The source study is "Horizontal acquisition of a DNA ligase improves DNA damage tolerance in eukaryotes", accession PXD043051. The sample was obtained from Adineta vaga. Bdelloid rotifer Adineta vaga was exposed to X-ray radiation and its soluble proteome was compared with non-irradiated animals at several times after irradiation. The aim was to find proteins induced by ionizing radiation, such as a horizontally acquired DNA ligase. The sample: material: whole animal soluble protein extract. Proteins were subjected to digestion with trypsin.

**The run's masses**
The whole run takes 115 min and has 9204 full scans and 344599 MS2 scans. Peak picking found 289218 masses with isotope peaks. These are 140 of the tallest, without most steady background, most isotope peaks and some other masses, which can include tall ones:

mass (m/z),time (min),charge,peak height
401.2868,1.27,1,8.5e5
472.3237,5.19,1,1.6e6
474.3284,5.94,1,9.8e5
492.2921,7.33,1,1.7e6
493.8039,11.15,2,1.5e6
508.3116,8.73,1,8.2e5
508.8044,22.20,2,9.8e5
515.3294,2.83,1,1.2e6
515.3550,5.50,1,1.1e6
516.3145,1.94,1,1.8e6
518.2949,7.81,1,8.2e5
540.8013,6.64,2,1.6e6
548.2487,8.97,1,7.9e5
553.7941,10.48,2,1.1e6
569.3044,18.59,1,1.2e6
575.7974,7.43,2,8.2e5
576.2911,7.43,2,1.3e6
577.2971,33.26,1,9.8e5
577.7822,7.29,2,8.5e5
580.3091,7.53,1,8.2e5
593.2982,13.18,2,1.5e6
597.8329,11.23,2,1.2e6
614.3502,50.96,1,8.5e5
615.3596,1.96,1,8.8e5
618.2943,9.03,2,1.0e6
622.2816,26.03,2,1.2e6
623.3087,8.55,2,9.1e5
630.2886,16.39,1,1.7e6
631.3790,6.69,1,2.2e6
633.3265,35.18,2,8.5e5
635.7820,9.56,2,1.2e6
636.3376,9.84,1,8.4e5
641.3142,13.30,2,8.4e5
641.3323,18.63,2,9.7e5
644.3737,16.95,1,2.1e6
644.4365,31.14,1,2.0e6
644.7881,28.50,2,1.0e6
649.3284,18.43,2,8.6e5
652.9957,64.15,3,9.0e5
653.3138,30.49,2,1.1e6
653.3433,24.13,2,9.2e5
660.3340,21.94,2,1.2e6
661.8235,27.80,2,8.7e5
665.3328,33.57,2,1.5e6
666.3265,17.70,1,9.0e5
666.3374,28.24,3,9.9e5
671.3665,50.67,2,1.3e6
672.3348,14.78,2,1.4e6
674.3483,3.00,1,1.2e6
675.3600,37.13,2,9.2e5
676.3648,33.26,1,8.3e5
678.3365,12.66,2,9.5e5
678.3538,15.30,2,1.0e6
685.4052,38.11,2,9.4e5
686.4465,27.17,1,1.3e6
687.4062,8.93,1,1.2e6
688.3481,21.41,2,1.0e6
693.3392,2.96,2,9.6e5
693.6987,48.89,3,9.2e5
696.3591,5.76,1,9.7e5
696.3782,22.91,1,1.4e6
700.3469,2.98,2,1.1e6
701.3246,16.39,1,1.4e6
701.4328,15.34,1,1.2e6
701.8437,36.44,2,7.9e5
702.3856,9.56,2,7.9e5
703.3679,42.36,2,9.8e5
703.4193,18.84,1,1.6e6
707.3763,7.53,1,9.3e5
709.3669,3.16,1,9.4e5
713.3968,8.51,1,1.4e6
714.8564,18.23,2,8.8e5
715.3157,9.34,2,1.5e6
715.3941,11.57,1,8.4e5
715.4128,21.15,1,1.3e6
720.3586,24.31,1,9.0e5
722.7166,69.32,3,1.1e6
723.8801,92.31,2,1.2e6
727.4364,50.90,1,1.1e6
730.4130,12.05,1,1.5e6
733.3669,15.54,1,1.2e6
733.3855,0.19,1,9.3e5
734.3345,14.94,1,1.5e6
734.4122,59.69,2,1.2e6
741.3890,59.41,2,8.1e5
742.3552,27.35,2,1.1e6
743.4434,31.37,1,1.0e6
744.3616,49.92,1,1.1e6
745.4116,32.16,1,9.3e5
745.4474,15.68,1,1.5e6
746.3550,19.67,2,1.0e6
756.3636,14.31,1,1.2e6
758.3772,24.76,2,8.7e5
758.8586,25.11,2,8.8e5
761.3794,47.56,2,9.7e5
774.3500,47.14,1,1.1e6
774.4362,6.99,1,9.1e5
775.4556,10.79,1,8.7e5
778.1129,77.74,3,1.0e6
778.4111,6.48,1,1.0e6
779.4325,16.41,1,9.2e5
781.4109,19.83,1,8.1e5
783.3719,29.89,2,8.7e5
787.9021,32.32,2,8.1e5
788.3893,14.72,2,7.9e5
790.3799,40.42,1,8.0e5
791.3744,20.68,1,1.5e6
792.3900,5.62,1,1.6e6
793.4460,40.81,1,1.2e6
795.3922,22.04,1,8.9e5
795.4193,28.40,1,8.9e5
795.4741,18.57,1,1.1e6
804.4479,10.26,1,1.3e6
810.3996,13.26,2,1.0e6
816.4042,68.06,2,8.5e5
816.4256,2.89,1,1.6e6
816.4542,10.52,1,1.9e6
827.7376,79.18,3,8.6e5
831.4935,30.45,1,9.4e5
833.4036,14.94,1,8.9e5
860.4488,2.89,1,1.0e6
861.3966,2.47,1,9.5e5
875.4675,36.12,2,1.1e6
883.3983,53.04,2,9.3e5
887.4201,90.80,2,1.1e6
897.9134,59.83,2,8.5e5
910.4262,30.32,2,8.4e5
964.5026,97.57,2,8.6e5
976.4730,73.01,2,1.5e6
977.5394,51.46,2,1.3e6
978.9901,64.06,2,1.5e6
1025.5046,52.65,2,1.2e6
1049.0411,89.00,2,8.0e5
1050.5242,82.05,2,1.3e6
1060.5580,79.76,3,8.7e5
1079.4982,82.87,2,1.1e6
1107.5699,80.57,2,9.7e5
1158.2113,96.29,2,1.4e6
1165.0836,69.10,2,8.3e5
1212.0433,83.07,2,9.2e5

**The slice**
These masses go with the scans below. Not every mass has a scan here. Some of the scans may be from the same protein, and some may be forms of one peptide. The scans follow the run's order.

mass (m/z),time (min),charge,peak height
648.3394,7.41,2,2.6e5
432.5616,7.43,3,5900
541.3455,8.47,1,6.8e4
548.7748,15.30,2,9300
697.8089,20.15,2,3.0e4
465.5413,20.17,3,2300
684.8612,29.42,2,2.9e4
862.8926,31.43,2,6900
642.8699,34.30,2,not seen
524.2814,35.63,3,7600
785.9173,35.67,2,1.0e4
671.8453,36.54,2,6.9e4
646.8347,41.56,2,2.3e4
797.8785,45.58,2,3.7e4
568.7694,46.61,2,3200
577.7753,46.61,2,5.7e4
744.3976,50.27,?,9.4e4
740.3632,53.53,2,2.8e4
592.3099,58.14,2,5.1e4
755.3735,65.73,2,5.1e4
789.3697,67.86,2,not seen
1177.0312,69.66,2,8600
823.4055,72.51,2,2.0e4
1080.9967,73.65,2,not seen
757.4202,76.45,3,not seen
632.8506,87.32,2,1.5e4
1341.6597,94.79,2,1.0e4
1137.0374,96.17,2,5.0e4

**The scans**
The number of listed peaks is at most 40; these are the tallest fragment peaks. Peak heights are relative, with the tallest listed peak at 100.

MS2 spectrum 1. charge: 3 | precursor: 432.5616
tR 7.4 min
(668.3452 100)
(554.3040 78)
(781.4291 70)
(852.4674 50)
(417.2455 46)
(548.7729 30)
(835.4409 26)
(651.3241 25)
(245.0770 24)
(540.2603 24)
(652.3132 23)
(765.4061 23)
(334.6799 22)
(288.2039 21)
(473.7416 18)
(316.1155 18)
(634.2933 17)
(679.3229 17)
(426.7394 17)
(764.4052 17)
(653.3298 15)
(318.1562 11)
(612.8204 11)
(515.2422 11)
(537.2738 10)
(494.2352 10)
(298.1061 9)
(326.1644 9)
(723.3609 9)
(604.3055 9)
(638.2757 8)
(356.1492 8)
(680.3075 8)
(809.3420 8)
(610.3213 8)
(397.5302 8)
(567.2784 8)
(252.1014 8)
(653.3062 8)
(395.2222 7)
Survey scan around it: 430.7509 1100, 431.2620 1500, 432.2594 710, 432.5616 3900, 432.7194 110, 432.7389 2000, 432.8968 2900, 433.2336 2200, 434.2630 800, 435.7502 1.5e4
Peak identities: y2 (288.20); y3 (417.25); y4 (554.30); y5 (668.35); y5++ (334.68); y6 (781.43); y7 (852.47); y7++ (426.74); y9++ (548.77); y10++ (612.82); b5 (515.24); y4-NH3 (537.27); y5-NH3 (651.32); y5-NH3++ (326.16); y6-NH3 (764.41); y7-NH3 (835.44); y9-NH3++ (540.26); y10-NH3++ (604.31); b6-H2O (610.32); internal DE (245.08); internal DEA-H2O (298.11); internal DEA (316.12); internal LNHE (494.24)
Top candidate: AKDEALNHEIR
Posterior probability: 0.99
Other contenders: none found

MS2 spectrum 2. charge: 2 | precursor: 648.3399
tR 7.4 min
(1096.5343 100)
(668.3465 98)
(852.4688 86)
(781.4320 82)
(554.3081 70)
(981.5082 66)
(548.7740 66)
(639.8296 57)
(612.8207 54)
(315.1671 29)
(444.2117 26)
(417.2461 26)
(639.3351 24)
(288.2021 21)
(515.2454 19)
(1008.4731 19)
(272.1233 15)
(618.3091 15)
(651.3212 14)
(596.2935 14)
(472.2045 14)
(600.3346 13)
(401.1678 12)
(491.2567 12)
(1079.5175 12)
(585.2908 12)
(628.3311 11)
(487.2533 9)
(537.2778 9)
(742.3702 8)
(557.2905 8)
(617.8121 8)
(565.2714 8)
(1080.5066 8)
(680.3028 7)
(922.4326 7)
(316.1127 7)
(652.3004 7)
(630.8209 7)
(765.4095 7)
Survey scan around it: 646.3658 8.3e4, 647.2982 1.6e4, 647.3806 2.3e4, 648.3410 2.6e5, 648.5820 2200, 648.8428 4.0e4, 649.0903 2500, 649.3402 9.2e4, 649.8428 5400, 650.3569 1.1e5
Same neutral mass as scan 1, in a different charge state and at about the same time. Shared peaks include that scan's y2, y3, y4, y5, y6, y7, y9++ and y10++.
Peak identities: y2 (288.20); y3 (417.25); y4 (554.31); y5 (668.35); y6 (781.43); y7 (852.47); y8 (981.51); y8++ (491.26); y9 (1096.53); y9++ (548.77); y10++ (612.82); b3 (315.17); b4 (444.21); b5 (515.25); b6 (628.33); b7 (742.37); b9 (1008.47); y4-NH3 (537.28); y5-NH3 (651.32); y9-NH3 (1079.52); a5 (487.25); a6 (600.33); precursor-H2O++ (639.34); precursor-NH3++ (639.83); internal DEA (316.11)
Top candidate: AKDEALNHEIR
Posterior probability: 0.99
Other contenders: none found

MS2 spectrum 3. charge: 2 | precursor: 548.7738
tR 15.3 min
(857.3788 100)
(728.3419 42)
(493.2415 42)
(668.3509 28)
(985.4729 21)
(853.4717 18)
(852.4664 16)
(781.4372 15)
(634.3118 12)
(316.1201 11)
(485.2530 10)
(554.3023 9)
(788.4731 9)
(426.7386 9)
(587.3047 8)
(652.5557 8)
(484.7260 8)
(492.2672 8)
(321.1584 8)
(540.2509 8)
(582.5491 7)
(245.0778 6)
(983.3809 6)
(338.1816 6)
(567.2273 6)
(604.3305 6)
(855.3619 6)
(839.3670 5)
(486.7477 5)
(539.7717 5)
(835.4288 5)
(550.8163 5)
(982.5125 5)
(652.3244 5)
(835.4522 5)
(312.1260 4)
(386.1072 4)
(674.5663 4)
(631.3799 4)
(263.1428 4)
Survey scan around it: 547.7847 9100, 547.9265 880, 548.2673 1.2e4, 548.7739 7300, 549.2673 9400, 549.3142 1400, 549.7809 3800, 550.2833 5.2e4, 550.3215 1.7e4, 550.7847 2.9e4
Compared with scan 1, the neutral mass is about 199.13 Da lighter. The peaks in common include that scan's y4, y5, y6, y7 and y7++. Shifted by that mass: that scan's b5 to 316.12 (b3 here).
Peak identities: y4 (554.30); y5 (668.35); y6 (781.44); y7 (852.47); y7++ (426.74); b2 (245.08); b3 (316.12); y7-NH3 (835.45); precursor-H2O++ (539.77); precursor-NH3++ (540.25)
Top candidate: DEALNHEIR
Posterior probability: 0.98
Other contenders: none found

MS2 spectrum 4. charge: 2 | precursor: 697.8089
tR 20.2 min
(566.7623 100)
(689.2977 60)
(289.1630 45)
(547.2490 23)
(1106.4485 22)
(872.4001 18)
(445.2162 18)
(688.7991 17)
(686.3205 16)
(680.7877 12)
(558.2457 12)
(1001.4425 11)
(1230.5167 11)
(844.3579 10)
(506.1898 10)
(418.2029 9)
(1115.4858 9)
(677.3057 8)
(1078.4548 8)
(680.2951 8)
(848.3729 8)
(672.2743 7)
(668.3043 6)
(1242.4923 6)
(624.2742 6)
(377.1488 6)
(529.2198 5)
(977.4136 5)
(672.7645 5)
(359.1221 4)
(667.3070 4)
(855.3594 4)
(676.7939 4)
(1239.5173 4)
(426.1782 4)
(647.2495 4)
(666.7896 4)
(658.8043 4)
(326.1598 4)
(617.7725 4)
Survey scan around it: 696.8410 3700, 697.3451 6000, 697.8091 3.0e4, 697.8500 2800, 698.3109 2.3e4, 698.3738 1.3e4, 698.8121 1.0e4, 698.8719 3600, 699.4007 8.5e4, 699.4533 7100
Peak identities: y2 (289.16); y3 (418.20); y4 (547.25); y6++ (445.22); y8++ (566.76); y9++ (624.27); b3 (377.15); b4 (506.19); b6 (848.37); b7 (977.41); b8 (1106.45); y5-NH3 (686.32); y6-NH3 (872.40); y7-NH3 (1001.44); y8-NH3 (1115.49); y8-NH3++ (558.25); y9-NH3 (1230.52); a8 (1078.45); precursor-H2O++ (688.80); precursor-NH3++ (689.30); internal DNE (359.12)
Top candidate: FDNEWREENR
Posterior probability: 0.99
Other contenders: none found

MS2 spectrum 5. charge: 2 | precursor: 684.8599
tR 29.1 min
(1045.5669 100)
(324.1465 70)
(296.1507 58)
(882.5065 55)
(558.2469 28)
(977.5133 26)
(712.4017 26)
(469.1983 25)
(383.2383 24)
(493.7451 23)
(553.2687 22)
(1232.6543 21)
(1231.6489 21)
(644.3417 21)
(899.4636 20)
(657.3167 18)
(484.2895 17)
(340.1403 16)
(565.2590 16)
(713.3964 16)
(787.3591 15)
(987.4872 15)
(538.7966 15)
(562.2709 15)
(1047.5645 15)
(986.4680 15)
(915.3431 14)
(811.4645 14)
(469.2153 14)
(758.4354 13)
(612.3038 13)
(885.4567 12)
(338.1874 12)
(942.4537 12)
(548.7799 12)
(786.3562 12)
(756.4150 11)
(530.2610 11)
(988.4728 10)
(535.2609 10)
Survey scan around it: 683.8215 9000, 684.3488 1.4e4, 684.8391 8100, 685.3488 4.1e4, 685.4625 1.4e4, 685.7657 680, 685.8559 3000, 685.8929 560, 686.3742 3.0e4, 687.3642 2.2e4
Peak identities: y3 (383.24); y4 (484.29); y6 (712.40); y7 (811.46); y8 (882.51); y9 (1045.57); y10 (1231.65); b2 (324.15); b4 (558.25); b5 (657.32); b6 (786.36); b8 (986.47); b8++ (493.75); b9++ (562.27); b3-H2O (469.20); b9-H2O++ (553.27); a2 (296.15); y10 isotope (1232.65)
Top candidate: HWYAVEVTHVK
Posterior probability: 0.99
Other contenders: none found

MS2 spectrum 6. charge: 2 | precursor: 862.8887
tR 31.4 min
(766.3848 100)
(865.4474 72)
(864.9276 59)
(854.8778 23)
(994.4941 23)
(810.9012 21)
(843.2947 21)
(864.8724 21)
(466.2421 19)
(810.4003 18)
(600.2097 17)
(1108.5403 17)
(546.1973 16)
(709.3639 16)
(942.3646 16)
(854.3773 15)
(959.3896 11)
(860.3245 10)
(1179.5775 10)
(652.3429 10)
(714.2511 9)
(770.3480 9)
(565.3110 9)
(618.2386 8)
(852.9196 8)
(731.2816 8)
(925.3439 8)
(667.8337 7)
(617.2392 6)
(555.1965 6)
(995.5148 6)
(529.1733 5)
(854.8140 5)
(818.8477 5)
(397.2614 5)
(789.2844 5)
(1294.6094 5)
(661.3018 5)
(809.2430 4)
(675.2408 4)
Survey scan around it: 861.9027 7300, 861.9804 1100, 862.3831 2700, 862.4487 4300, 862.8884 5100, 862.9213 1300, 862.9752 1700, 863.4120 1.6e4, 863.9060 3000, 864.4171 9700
Peak identities: y3 (466.24); y4 (565.31); y5 (652.34); y6 (709.36); y7 (766.38); y8 (865.45); y9 (994.49); y10 (1108.54); y11 (1179.58); y12 (1294.61); y14++ (770.35); b5 (546.20); b6 (617.24); b7 (731.28); b8 (860.32); b9 (959.39); b5-NH3 (529.17); b6-NH3 (600.21); b7-NH3 (714.25); b8-NH3 (843.29); b9-NH3 (942.36); precursor-NH3++ (854.38); precursor-NH3++ isotope (854.88)
Top candidate: ANMNDANEVGGSVYQR
Posterior probability: 0.99
Other contenders: none found

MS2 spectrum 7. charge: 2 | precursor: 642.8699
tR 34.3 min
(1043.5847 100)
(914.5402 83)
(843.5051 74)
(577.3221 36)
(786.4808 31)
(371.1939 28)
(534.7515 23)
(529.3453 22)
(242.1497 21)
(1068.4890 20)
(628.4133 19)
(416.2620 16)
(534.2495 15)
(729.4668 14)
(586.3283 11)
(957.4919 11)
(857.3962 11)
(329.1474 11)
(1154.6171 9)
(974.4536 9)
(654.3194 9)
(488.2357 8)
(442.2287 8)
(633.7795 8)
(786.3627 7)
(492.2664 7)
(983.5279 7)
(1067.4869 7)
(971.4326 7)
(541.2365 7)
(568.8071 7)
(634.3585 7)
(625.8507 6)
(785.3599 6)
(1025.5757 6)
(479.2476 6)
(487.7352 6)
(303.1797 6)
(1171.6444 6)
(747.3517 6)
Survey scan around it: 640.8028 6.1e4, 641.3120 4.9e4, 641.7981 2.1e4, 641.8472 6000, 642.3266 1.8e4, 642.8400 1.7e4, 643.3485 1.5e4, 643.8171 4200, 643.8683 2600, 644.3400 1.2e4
Peak identities: y2 (303.18); y3 (416.26); y4 (529.35); y5 (628.41); y6 (729.47); y7 (786.48); y8 (843.51); y9 (914.54); y10 (1043.58); y11 (1171.64); y11++ (586.33); b2 (242.15); b3 (371.19); b4 (442.23); y10-H2O (1025.58); y11-NH3 (1154.62); y11-H2O++ (577.32); precursor-NH3++ (634.36); internal QEA (329.15)
Top candidate: IQEAGGTVLIQR
Posterior probability: 0.99
Other contenders: none found

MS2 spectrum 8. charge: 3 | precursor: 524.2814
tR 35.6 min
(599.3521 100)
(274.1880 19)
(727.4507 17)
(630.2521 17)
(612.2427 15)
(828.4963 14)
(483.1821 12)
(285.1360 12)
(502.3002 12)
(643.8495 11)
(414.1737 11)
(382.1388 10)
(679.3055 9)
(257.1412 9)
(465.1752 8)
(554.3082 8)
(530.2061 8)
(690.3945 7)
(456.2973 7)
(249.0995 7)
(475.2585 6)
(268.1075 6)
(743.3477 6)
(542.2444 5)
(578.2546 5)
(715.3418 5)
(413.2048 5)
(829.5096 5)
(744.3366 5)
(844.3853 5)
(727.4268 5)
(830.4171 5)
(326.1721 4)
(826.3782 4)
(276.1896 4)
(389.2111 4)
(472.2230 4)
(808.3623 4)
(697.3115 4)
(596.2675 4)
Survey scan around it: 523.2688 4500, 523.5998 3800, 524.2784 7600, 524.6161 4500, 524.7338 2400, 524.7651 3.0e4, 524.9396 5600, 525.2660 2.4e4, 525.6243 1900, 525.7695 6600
Peak identities: y2 (274.19); y3 (389.21); y4 (502.30); y5 (599.35); y6 (727.45); y7 (828.50); y11++ (643.85); y12+++ (475.26); b2 (285.14); b3 (414.17); b5 (630.25); b6 (743.35); b7 (844.39); b5-H2O (612.24); b7-H2O (826.38); a2 (257.14); a6 (715.34); internal PLD (326.17); internal HED (382.14); internal HEDT (483.18)
Top candidate: FHEDTLTKPLDVR
Posterior probability: 0.99
Other contenders: none found

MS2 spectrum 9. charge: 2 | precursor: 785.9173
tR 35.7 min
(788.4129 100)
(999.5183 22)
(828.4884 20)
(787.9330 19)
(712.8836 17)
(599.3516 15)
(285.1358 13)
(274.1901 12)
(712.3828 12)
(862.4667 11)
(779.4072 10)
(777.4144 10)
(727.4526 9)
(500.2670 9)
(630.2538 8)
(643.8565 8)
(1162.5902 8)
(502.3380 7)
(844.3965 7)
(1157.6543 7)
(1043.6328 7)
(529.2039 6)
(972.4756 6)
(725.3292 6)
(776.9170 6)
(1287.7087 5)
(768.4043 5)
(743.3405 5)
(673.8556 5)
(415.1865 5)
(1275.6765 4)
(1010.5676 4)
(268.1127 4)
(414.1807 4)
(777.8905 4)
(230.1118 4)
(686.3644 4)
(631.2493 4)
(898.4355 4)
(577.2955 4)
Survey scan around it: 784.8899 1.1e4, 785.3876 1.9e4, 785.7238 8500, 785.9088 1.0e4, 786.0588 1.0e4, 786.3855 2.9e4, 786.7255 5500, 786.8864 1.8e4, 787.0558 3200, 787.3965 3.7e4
The same neutral mass as scan 8, at another charge and at about the same time. Recurring here: scan 8's b5, b6, b7, y2, y5, y6, y7 and y11++.
Peak identities: y2 (274.19); y5 (599.35); y6 (727.45); y7 (828.49); y10 (1157.65); y11++ (643.86); y12++ (712.38); b2 (285.14); b3 (414.18); b4 (529.20); b5 (630.25); b6 (743.34); b7 (844.40); b8 (972.48); b6-H2O (725.33); precursor-H2O++ (776.92); precursor-NH3++ (777.41); y12++ isotope (712.88)
Top candidate: FHEDTLTKPLDVR
Posterior probability: 0.99
Other contenders: none found

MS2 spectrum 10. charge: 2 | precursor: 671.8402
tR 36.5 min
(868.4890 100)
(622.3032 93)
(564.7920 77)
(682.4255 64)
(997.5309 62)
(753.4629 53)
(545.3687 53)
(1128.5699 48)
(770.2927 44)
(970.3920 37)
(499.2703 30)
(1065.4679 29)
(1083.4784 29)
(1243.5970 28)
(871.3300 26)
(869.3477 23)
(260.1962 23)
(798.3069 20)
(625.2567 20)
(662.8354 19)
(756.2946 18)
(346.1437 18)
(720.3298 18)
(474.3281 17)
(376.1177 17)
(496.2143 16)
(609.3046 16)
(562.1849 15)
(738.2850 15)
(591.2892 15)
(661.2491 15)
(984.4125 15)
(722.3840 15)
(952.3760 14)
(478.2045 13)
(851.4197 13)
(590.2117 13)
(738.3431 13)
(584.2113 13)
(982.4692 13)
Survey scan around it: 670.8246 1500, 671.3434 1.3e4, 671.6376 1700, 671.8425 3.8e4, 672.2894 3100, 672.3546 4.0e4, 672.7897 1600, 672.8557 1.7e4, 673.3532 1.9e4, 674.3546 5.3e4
Peak identities: y2 (260.20); y4 (474.33); y5 (545.37); y6 (682.43); y7 (753.46); y8 (868.49); y9 (997.53); y9++ (499.27); y10 (1128.57); y10++ (564.79); y11 (1243.60); y11++ (622.30); b3 (346.14); b5 (590.21); b6 (661.25); b7 (798.31); b8 (869.35); b9 (970.39); b10 (1083.48); b9-H2O (952.38); b10-H2O (1065.47); precursor-H2O++ (662.84); internal DME (376.12)
Top candidate: VDMEDAHATILK
Posterior probability: 0.99
Other contenders: none found

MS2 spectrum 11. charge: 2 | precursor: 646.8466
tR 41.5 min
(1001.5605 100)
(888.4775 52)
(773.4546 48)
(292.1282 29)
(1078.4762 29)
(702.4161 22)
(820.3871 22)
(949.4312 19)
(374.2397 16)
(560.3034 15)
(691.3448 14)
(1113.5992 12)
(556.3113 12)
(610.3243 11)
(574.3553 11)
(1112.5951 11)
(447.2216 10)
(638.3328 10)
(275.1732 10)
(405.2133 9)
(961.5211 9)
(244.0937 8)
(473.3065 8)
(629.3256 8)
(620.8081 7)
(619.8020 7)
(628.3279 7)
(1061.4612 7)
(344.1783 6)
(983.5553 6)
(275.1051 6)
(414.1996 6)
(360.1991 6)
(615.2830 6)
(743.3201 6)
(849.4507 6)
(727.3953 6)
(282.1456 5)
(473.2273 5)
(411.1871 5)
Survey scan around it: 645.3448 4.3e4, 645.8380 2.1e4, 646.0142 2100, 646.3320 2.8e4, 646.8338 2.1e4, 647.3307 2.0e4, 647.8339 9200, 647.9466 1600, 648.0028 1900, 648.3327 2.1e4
Peak identities: no ion series assigned
Top candidate: none found

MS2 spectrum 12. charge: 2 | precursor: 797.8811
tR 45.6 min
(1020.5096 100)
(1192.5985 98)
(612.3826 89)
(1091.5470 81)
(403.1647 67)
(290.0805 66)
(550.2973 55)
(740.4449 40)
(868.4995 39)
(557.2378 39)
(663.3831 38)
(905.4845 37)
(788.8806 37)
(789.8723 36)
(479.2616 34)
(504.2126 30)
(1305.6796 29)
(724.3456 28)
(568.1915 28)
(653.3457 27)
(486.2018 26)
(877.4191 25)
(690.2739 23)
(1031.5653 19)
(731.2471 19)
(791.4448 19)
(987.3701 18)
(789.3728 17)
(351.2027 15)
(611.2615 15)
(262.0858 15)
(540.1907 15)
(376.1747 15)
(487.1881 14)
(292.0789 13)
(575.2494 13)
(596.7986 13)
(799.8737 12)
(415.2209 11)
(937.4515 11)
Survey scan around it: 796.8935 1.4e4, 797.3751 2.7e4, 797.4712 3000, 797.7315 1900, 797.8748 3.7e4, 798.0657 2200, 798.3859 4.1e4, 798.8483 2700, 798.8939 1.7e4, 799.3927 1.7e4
Peak identities: y3 (351.20); y4 (479.26); y5 (550.30); y6 (663.38); y7 (791.44); y8 (905.48); y9 (1020.51); y10 (1091.55); y11 (1192.60); y11++ (596.80); y12 (1305.68); y12++ (653.35); b2 (290.08); b3 (403.16); b4 (504.21); b5 (575.25); b6 (690.27); b4-H2O (486.20); b5-H2O (557.24); a2 (262.09); precursor-H2O++ (788.88); precursor-NH3++ (789.37); internal EITA (415.22)
Top candidate: C[+57.0215]EITADNQLAQGFK
Posterior probability: 0.99
Other contenders: none found

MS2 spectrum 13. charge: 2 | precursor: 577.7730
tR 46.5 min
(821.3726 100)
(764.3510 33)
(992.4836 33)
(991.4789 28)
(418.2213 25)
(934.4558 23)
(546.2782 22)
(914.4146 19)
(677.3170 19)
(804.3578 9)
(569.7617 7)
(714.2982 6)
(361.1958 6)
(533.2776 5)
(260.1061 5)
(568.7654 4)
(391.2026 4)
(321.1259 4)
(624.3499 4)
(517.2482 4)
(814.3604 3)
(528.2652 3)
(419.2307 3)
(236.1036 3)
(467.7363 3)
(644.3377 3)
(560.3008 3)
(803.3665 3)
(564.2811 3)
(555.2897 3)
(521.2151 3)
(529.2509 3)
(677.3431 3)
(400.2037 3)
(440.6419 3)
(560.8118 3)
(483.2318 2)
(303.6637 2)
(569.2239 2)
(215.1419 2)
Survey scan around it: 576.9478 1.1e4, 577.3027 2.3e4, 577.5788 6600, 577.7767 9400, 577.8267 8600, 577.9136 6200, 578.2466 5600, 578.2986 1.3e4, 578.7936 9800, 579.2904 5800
Peak identities: y2 (361.20); y3 (418.22); y4 (546.28); y5 (677.32); y6 (764.35); y7 (821.37); y8 (934.46); y8++ (467.74); y9 (991.48); b4 (391.20); y4-H2O (528.27); y4-NH3 (529.25); y7-H2O (803.37); precursor-H2O++ (568.77); internal MQ (260.11); y9 isotope (992.48)
Top candidate: YGLGSMQGWR
Posterior probability: 0.99
Other contenders: none found

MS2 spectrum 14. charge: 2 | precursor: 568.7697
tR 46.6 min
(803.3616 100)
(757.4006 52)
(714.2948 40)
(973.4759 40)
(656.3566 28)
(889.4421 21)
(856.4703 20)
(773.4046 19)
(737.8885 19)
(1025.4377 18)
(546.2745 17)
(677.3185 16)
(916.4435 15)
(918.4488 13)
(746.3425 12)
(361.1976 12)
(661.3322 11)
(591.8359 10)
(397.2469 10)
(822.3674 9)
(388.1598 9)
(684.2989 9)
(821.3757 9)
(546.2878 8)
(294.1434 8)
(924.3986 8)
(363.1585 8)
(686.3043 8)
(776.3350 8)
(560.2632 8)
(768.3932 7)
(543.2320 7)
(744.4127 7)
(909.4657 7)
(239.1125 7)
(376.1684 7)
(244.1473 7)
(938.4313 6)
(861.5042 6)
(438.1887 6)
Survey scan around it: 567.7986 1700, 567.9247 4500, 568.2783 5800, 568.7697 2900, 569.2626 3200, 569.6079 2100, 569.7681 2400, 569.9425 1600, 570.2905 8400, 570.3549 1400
Relative to scan 13, this peptide measures about 18.01 Da lighter. Recurring here: scan 13's y2, y4 and y5. Shifted by that mass: that scan's y6 to 746.34, y7 to 803.36, y8 to 916.44, y9 to 973.48.
Peak identities: y2 (361.20); y4 (546.27); y5 (677.32); y6 (746.34); y7 (803.36); y8 (916.44); y9 (973.48); b8 (776.34); precursor-NH3++ (560.26)
Top candidate: YGLGS[-18.0106]MQGWR
Posterior probability: 0.90
Other contenders: none found

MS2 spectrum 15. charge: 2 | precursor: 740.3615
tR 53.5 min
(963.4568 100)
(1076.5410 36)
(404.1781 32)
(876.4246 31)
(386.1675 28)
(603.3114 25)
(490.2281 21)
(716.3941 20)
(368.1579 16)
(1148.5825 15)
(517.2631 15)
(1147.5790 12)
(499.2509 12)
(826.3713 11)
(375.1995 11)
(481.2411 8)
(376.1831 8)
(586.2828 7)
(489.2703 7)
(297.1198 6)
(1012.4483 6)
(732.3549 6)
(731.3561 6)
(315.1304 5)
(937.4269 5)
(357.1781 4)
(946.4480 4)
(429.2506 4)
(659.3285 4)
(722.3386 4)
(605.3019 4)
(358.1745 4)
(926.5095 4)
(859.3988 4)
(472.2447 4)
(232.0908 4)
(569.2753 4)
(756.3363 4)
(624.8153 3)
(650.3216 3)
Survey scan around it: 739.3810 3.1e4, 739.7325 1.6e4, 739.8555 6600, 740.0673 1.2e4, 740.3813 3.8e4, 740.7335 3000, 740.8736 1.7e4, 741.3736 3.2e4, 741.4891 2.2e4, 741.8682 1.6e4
Peak identities: y3 (375.20); y4 (490.23); y5 (603.31); y6 (716.39); y7 (876.42); y8 (963.46); y9 (1076.54); y10 (1147.58); y11++ (624.82); b3 (232.09); b5 (404.18); b6 (517.26); y3-NH3 (358.17); y12-H2O++ (659.33); b4-H2O (315.13); b5-H2O (386.17); b6-H2O (499.25); b7-H2O (586.28); b9-H2O (859.40); a5 (376.18); a6 (489.27); precursor-H2O++ (731.36); y10 isotope (1148.58)
Top candidate: SGSTAISC[+57.0215]LIDAER
Posterior probability: 0.99
Other contenders: none found

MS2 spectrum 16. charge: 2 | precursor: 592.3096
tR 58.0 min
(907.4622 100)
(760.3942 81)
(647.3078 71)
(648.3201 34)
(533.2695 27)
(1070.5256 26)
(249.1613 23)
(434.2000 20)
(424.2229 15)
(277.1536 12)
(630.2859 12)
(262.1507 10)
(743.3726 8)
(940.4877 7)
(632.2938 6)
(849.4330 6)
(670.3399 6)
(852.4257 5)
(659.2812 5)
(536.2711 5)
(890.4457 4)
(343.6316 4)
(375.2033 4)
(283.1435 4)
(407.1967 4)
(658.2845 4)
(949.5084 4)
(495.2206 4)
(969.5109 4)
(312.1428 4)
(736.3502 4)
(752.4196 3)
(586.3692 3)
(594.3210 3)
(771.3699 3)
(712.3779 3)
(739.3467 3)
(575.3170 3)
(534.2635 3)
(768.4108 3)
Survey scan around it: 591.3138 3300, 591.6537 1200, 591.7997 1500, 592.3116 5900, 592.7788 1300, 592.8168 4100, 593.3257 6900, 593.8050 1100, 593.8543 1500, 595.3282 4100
Peak identities: y2 (262.15); y4 (434.20); y5 (533.27); y6 (647.31); y7 (760.39); y8 (907.46); y9 (1070.53); b2 (277.15); b3 (424.22); y6-NH3 (630.29); y7-NH3 (743.37); a2 (249.16); internal FLN (375.20)
Top candidate: IYFLNVGDSR
Posterior probability: 0.99
Other contenders: none found

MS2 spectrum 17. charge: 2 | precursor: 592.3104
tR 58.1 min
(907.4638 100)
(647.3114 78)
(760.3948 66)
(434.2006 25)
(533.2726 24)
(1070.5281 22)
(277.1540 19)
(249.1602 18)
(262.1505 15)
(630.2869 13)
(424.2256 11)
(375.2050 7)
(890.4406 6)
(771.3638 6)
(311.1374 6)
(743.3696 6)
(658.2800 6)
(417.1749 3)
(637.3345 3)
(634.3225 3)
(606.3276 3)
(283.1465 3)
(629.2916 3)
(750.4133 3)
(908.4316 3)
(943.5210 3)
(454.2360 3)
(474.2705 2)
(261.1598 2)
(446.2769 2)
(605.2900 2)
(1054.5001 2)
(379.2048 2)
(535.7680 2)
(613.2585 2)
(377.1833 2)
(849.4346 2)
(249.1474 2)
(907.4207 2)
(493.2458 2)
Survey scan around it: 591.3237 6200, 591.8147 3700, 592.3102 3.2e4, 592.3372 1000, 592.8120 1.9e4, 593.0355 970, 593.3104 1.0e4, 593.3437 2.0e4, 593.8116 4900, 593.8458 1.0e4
The same precursor as scan 16 and at about the same time. Shared peaks include that scan's b3, y2, y4, y5, y6, y7, y8 and y9.
Peak identities: y2 (262.15); y4 (434.20); y5 (533.27); y6 (647.31); y7 (760.39); y8 (907.46); y8++ (454.24); y9 (1070.53); y9++ (535.77); b2 (277.15); b3 (424.23); b6 (750.41); y4-NH3 (417.17); y6-NH3 (630.29); y7-NH3 (743.37); y8-NH3 (890.44); b5-NH3 (634.32); a2 (249.16); internal FL (261.16); internal YF-CO (283.15); internal YF (311.14); internal FLN (375.21); internal FLNV (474.27)
Top candidate: IYFLNVGDSR
Posterior probability: 0.99
Other contenders: none found

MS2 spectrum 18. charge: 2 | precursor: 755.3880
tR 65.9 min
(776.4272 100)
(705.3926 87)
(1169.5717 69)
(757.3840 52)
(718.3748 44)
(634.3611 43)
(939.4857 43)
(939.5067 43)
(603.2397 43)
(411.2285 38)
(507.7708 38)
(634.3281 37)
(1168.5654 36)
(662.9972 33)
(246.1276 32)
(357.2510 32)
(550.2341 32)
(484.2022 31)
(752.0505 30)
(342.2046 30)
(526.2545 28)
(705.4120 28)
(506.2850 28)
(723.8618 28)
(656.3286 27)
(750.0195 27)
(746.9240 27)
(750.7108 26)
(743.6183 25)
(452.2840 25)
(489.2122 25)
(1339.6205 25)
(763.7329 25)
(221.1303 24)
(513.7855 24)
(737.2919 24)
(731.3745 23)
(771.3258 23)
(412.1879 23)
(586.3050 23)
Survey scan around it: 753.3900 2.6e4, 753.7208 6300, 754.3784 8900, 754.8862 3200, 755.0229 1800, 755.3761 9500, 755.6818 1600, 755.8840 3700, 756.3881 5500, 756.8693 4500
Peak identities: y3 (357.25); y5 (634.36); y6 (705.39); y7 (776.43); y8 (939.49); y10 (1168.57); b3 (342.20)
Top candidate: LDLNDYAAYNLPK
Posterior probability: 0.99
Other contenders: none found

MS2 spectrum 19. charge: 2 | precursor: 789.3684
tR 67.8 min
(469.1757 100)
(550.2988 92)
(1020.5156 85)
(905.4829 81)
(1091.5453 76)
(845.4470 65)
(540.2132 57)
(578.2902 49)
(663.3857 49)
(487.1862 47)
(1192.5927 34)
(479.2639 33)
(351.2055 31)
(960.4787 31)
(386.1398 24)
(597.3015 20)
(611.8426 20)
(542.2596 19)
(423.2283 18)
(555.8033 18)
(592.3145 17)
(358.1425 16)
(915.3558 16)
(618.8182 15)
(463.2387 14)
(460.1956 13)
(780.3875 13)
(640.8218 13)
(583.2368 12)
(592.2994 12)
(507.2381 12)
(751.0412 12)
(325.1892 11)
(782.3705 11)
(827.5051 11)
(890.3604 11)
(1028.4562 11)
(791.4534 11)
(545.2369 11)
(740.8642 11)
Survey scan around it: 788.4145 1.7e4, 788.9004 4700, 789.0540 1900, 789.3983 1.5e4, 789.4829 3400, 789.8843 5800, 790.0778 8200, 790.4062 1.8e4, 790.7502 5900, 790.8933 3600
Against scan 12, this peptide measures about 17.03 Da lighter. The peaks in common include scan 12's y4, y5, y6, y7, y8, y9, y10 and y11. Shifted by that mass: that scan's b3 to 386.14, b4 to 487.19.
Peak identities: y3 (351.21); y4 (479.26); y5 (550.30); y6 (663.39); y7 (791.45); y8 (905.48); y9 (1020.52); y10 (1091.55); y11 (1192.59); b3 (386.14); b4 (487.19); b8 (915.36); b4-H2O (469.18); b5-H2O (540.21); a3 (358.14)
Top candidate: C[+39.9949]EITADNQLAQGFK
Posterior probability: 0.70
Other contenders: none found

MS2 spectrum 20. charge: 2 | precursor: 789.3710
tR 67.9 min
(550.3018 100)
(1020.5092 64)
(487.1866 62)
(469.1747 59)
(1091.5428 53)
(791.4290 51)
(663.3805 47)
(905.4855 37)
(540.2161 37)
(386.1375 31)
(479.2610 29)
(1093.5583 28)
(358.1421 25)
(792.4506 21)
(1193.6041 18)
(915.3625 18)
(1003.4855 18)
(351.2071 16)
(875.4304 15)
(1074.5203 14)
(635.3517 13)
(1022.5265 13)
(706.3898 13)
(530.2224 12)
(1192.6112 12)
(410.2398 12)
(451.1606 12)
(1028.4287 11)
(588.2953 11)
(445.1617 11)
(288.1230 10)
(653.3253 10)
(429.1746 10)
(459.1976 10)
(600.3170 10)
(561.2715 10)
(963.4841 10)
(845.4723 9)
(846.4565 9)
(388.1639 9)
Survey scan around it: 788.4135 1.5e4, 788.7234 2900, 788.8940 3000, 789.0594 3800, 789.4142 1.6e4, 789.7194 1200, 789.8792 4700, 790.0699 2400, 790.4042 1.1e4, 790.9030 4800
Compared with scan 12, the neutral mass is about 17.02 Da lighter. The peaks in common include scan 12's y4, y5, y6, y7, y8, y9, y10 and y11. Moved by the same mass: that scan's b3 to 386.14, b4 to 487.19.
Peak identities: y3 (351.21); y4 (479.26); y5 (550.30); y6 (663.38); y7 (791.43); y8 (905.49); y9 (1020.51); y10 (1091.54); y11 (1192.61); b3 (386.14); b4 (487.19); b8 (915.36); b9 (1028.43); y9-NH3 (1003.49); y10-NH3 (1074.52); y11-NH3++ (588.30); b4-H2O (469.17); b5-H2O (540.22); a3 (358.14); internal ADNQ (429.17)
Top candidate: C[+39.9949]EITADNQLAQGFK
Posterior probability: 0.70
Other contenders: none found

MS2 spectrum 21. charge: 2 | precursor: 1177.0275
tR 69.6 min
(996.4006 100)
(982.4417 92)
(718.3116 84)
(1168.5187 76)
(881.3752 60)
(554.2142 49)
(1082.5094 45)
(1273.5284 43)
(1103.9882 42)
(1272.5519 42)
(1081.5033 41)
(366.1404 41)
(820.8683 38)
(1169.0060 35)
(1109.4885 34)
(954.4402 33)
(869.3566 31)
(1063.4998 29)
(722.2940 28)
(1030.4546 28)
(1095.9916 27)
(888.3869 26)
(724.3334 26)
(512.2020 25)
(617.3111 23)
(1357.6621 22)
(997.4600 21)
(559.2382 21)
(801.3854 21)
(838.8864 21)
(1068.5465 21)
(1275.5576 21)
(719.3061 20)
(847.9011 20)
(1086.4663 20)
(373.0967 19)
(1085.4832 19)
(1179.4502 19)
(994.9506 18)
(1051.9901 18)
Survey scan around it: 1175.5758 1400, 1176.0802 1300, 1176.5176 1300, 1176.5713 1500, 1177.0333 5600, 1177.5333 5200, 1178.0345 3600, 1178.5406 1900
Peak identities: y6 (718.31); y7 (881.38); y8 (996.40); y9 (1109.49); y10 (1272.55); y18++ (1051.99); b8 (869.36); b9 (982.44); b10 (1081.50); b12 (1357.66); b7-H2O (722.29); b10-H2O (1063.50); a9 (954.44); precursor-NH3++ (1168.52); b10 isotope (1082.51)
Top candidate: YSSD[+14.0157]TTAELVYLDYGNNEER
Posterior probability: 0.30
Other contenders: YSSDTTAE[+14.0157]LVYLDYGNNEER (prob. 0.10)

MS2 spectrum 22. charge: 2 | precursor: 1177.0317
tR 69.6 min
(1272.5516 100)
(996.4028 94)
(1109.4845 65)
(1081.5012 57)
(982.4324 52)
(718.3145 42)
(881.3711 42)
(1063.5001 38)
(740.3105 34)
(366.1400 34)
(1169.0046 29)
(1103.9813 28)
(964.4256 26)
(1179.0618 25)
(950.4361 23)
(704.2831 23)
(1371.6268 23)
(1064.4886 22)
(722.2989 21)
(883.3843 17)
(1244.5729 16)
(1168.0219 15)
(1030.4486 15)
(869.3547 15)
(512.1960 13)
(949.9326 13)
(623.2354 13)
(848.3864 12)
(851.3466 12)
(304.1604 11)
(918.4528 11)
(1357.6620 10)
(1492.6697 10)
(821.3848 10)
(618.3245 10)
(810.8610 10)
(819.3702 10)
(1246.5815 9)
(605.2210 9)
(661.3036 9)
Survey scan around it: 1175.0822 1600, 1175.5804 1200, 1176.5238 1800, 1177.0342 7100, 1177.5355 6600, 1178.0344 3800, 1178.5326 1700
Peak identities: y2 (304.16); y6 (718.31); y7 (881.37); y8 (996.40); y9 (1109.48); y10 (1272.55); y11 (1371.63); b7 (740.31); b8 (869.35); b9 (982.43); b10 (1081.50); b11 (1244.57); b12 (1357.66); b7-H2O (722.30); b8-H2O (851.35); b9-H2O (964.43); b10-H2O (1063.50); precursor-H2O++ (1168.02)
Top candidate: YSSD[+14.0157]TTAELVYLDYGNNEER
Posterior probability: 0.35
Other contenders: none found

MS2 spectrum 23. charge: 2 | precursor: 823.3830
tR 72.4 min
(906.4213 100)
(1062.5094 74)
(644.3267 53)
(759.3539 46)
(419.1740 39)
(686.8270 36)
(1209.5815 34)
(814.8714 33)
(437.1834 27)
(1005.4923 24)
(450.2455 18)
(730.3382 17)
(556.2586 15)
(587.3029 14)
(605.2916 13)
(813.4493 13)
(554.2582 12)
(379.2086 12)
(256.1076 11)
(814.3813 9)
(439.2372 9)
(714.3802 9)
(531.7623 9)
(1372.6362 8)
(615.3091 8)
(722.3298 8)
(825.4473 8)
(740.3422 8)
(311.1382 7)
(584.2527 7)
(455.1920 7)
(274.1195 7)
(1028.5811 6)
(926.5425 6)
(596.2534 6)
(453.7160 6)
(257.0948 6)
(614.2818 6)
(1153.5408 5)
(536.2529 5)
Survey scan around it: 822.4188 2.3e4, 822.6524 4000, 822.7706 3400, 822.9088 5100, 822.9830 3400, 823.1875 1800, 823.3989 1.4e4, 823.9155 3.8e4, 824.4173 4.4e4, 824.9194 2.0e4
Peak identities: y3 (379.21); y4 (450.25); y5 (587.30); y6 (644.33); y7 (759.35); y8 (906.42); y8++ (453.72); y9 (1005.49); y10 (1062.51); y10++ (531.76); y11 (1209.58); y11++ (605.29); y12 (1372.64); y12++ (686.83); y13++ (730.34); b2 (274.12); b3 (437.18); b4 (584.25); b6 (740.34); b2-H2O (256.11); b3-H2O (419.17); b6-H2O (722.33); a4 (556.26); precursor-H2O++ (814.38); precursor-NH3++ (814.87); internal YF (311.14); internal SYFG (455.19)
Top candidate: WSYFGVFDGHAGFR
Posterior probability: 0.99
Other contenders: none found

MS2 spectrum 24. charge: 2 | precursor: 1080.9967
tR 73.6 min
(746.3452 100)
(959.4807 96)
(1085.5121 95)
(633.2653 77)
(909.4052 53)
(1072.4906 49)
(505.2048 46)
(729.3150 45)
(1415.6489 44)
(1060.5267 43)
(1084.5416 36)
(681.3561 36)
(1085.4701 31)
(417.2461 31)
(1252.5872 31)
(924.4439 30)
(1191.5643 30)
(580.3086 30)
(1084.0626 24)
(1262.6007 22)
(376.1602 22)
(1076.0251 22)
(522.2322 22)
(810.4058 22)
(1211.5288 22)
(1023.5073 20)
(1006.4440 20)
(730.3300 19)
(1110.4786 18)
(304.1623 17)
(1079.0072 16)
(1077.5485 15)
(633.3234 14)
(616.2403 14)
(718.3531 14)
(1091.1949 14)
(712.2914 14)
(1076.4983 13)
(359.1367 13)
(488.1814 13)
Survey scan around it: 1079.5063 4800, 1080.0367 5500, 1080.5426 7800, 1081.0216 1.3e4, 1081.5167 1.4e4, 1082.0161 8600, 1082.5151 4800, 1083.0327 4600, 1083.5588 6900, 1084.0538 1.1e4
Peak identities: y2 (304.16); y3 (417.25); y4 (580.31); y5 (681.36); y6 (810.41); y7 (924.44); y8 (1023.51); y10 (1252.59); y11 (1415.65); b3 (376.16); b4 (505.20); b5 (633.27); b6 (746.35); b7 (909.41); b3-NH3 (359.14); b4-NH3 (488.18); b5-NH3 (616.24); b6-NH3 (729.32); b8-NH3 (1006.44); a6 (718.35); precursor-NH3++ (1072.49)
Top candidate: NNFEQIYNS[+27.9949]VNETYLER
Posterior probability: 0.90
Other contenders: none found

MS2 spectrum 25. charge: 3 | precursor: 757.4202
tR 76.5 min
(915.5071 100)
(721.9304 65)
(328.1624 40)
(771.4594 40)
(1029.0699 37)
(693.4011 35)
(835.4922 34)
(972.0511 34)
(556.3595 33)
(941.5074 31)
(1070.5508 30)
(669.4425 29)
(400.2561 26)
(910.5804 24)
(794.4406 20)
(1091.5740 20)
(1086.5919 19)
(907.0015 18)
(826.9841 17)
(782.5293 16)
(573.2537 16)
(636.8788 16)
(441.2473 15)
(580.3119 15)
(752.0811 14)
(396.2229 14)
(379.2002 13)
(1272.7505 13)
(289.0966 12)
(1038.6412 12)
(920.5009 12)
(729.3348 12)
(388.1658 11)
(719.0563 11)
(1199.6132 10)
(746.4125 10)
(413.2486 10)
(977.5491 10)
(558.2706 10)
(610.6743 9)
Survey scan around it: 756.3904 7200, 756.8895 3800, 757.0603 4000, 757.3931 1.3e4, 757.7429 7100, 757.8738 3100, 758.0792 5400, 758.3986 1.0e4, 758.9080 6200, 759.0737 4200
Peak identities: y4 (400.26); y5 (556.36); y6 (669.44); y7 (782.53); y8 (910.58); y9 (1038.64); y11 (1272.75); y11++ (636.88); y13++ (721.93); y14++ (771.46); y15++ (835.49); y16++ (915.51); y17++ (972.05); y18++ (1029.07); b3 (328.16); b4 (441.25); b6 (729.33); y15-NH3++ (826.98); y16-NH3++ (907.00); a4 (413.25); internal C[+57.0215]Q (289.10); internal NIC[+57.0215] (388.17)
Top candidate: VNNIC[+57.0215]QVGLSFQQLLRPGVK
Posterior probability: 0.99
Other contenders: none found

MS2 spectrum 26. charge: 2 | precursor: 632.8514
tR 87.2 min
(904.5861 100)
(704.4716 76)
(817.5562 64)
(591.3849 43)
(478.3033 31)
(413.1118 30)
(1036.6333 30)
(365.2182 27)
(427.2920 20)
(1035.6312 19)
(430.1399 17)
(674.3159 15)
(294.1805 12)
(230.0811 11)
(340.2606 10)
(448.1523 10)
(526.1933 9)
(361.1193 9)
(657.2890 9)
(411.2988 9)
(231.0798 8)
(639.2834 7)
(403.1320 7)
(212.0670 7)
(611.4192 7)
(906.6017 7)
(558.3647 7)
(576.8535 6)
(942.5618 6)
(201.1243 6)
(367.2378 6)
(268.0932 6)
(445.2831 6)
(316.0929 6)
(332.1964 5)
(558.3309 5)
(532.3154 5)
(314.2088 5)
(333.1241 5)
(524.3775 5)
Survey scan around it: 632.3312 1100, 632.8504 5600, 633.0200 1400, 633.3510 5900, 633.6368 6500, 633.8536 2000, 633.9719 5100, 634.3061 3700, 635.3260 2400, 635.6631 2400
Peak identities: y2 (294.18); y3 (365.22); y4 (478.30); y5 (591.38); y6 (704.47); y7 (817.56); y8 (904.59); y9 (1035.63); b2 (230.08); b3 (361.12); b4 (448.15); b6 (674.32); b2-H2O (212.07); b4-H2O (430.14); b6-NH3 (657.29); a3 (333.12); internal SI (201.12); internal SII (314.21); internal IAF (332.20); internal III (340.26); internal IIIA (411.30); internal SIII (427.29); internal IIAF (445.28)
Top candidate: DNMSIIIIAFK
Posterior probability: 0.50
Other contenders: DNMSLIIIAFK (prob. 0.50)

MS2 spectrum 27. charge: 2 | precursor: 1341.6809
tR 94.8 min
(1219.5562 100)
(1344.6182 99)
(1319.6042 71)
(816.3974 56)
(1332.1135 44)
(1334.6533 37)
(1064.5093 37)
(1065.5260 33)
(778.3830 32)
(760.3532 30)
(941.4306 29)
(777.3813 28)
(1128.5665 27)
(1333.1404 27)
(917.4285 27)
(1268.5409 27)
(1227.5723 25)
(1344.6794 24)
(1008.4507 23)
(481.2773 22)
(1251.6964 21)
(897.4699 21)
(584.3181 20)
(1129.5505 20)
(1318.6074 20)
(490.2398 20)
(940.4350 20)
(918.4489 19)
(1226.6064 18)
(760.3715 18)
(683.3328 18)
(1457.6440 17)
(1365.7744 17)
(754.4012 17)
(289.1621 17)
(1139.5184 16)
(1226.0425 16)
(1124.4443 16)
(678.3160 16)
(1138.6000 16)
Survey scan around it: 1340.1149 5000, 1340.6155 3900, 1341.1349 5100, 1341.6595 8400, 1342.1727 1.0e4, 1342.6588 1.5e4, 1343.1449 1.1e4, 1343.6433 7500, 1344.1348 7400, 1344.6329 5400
Peak identities: y9 (1008.45); y12 (1318.61); b5 (481.28); b7 (754.40); b11 (1138.60); b12 (1251.70); y21-NH3++ (1128.57)
Top candidate: LPAQAIC[+57.0215]AALELLPVNGDNNSSWTK
Posterior probability: 0.90
Other contenders: none found

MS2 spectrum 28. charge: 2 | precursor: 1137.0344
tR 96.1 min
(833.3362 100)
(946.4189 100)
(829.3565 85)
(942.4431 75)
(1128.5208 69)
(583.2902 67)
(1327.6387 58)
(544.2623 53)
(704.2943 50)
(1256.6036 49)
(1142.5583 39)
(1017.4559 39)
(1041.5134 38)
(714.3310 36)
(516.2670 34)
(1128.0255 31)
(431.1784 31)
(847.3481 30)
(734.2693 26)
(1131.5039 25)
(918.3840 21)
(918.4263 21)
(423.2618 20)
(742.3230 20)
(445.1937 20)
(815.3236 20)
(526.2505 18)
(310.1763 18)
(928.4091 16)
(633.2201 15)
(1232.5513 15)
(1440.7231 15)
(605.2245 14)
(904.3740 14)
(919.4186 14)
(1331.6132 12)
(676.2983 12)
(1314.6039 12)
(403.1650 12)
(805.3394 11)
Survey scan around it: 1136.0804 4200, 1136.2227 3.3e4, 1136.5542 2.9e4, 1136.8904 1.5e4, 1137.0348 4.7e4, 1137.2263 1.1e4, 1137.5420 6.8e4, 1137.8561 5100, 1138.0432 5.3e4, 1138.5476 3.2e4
Peak identities: y2 (310.18); y3 (423.26); y4 (583.29); y5 (714.33); y6 (829.36); y7 (942.44); y8 (1041.51); y9 (1142.56); y10 (1256.60); y11 (1327.64); y12 (1440.72); b4 (431.18); b5 (544.26); b6 (704.29); b7 (833.34); b8 (946.42); b9 (1017.46); b10 (1131.50); b11 (1232.55); b12 (1331.61); b5-H2O (526.25); b7-H2O (815.32); b8-H2O (928.41); a5 (516.27); a6 (676.30); a7 (805.34); a8 (918.43); precursor-H2O++ (1128.03); precursor-NH3++ (1128.52); internal LC[+57.0215]E (403.17); internal TDDL (445.19)
Top candidate: VTDDLC[+57.0215]EIANTVLDMC[+57.0215]LYK
Posterior probability: 0.99
Other contenders: none found

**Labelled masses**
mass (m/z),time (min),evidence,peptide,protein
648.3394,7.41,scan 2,AKDEALNHEIR,PPM-type phosphatase domain-containing protein (A0A816F368)
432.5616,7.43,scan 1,AKDEALNHEIR,PPM-type phosphatase domain-containing protein (A0A816F368)
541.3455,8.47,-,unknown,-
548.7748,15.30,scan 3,DEALNHEIR,PPM-type phosphatase domain-containing protein (A0A816F368)
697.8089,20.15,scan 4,FDNEWREENR,PPM-type phosphatase domain-containing protein (A0A816F368)
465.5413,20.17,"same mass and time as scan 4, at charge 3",FDNEWREENR,PPM-type phosphatase domain-containing protein (A0A816F368)
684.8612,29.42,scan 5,HWYAVEVTHVK,Tudor domain-containing protein (A0A815F1X8)
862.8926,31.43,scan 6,ANMNDANEVGGSVYQR,Voltage-dependent anion-selective channel protein 3 (A0A814B160)
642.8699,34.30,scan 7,IQEAGGTVLIQR,PPM-type phosphatase domain-containing protein (A0A816F368)
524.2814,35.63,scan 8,FHEDTLTKPLDVR,Tudor domain-containing protein (A0A815F1X8)
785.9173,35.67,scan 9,FHEDTLTKPLDVR,Tudor domain-containing protein (A0A815F1X8)
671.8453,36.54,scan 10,VDMEDAHATILK,a variant or close relative of PPM-type phosphatase domain-containing protein (A0A816F368)
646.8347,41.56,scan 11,unknown,-
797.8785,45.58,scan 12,C[+57.0215]EITADNQLAQGFK,Voltage-dependent anion-selective channel protein 3 (A0A814B160)
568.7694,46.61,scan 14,YGLGS[-18.0106]MQGWR,PPM-type phosphatase domain-containing protein (A0A816F368)
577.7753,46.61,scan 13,YGLGSMQGWR,PPM-type phosphatase domain-containing protein (A0A816F368)
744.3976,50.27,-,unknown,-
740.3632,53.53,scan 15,SGSTAISC[+57.0215]LIDAER,a variant or close relative of PPM-type phosphatase domain-containing protein (A0A816F368)
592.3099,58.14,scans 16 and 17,IYFLNVGDSR,PPM-type phosphatase domain-containing protein (A0A816F368)
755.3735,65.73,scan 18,LDLNDYAAYNLPK,Tudor domain-containing protein (A0A815F1X8)
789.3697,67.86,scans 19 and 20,C[+39.9949]EITADNQLAQGFK (uncertain),"Voltage-dependent anion-selective channel protein 3 (A0A814B160), if the peptide is right"
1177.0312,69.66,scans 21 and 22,YSSD[+14.0157]TTAELVYLDYGNNEER (only a guess),"Tudor domain-containing protein (A0A815F1X8), if the peptide is right"
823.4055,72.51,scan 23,WSYFGVFDGHAGFR,a variant or close relative of PPM-type phosphatase domain-containing protein (A0A816F368)
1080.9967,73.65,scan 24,NNFEQIYNS[+27.9949]VNETYLER,Tudor domain-containing protein (A0A815F1X8)
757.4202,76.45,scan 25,VNNIC[+57.0215]QVGLSFQQLLRPGVK,Voltage-dependent anion-selective channel protein 3 (A0A814B160)
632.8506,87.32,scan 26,DNMSIIIIAFK (I or L uncertain),PPM-type phosphatase domain-containing protein (A0A816F368)
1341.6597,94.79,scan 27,LPAQAIC[+57.0215]AALELLPVNGDNNSSWTK,a variant or close relative of Tudor domain-containing protein (A0A815F1X8)
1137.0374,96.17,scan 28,VTDDLC[+57.0215]EIANTVLDMC[+57.0215]LYK,PPM-type phosphatase domain-containing protein (A0A816F368)

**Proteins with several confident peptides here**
- Scans 1, 2, 3, 4, 7, 10, 13, 14, 15, 16, 17, 23, 26 and 28: 11 peptides of PPM-type phosphatase domain-containing protein (XAT740_LOCUS56136, A0A816F368, Adineta ricciae) or of its close relatives.
- Scans 5, 8, 9, 18, 24 and 27: 5 peptides of Tudor domain-containing protein (XAT740_LOCUS29737, A0A815F1X8, Adineta ricciae) or of its close relatives. Scans 21 and 22 may belong here too.
- Scans 6, 12 and 25: 3 peptides of Voltage-dependent anion-selective channel protein 3 (EDS130_LOCUS10865, A0A814B160, Adineta ricciae). These scans cover residues 82-95, 235-250 and 290-309 of its 336 residues. Scans 19 and 20 may belong here too.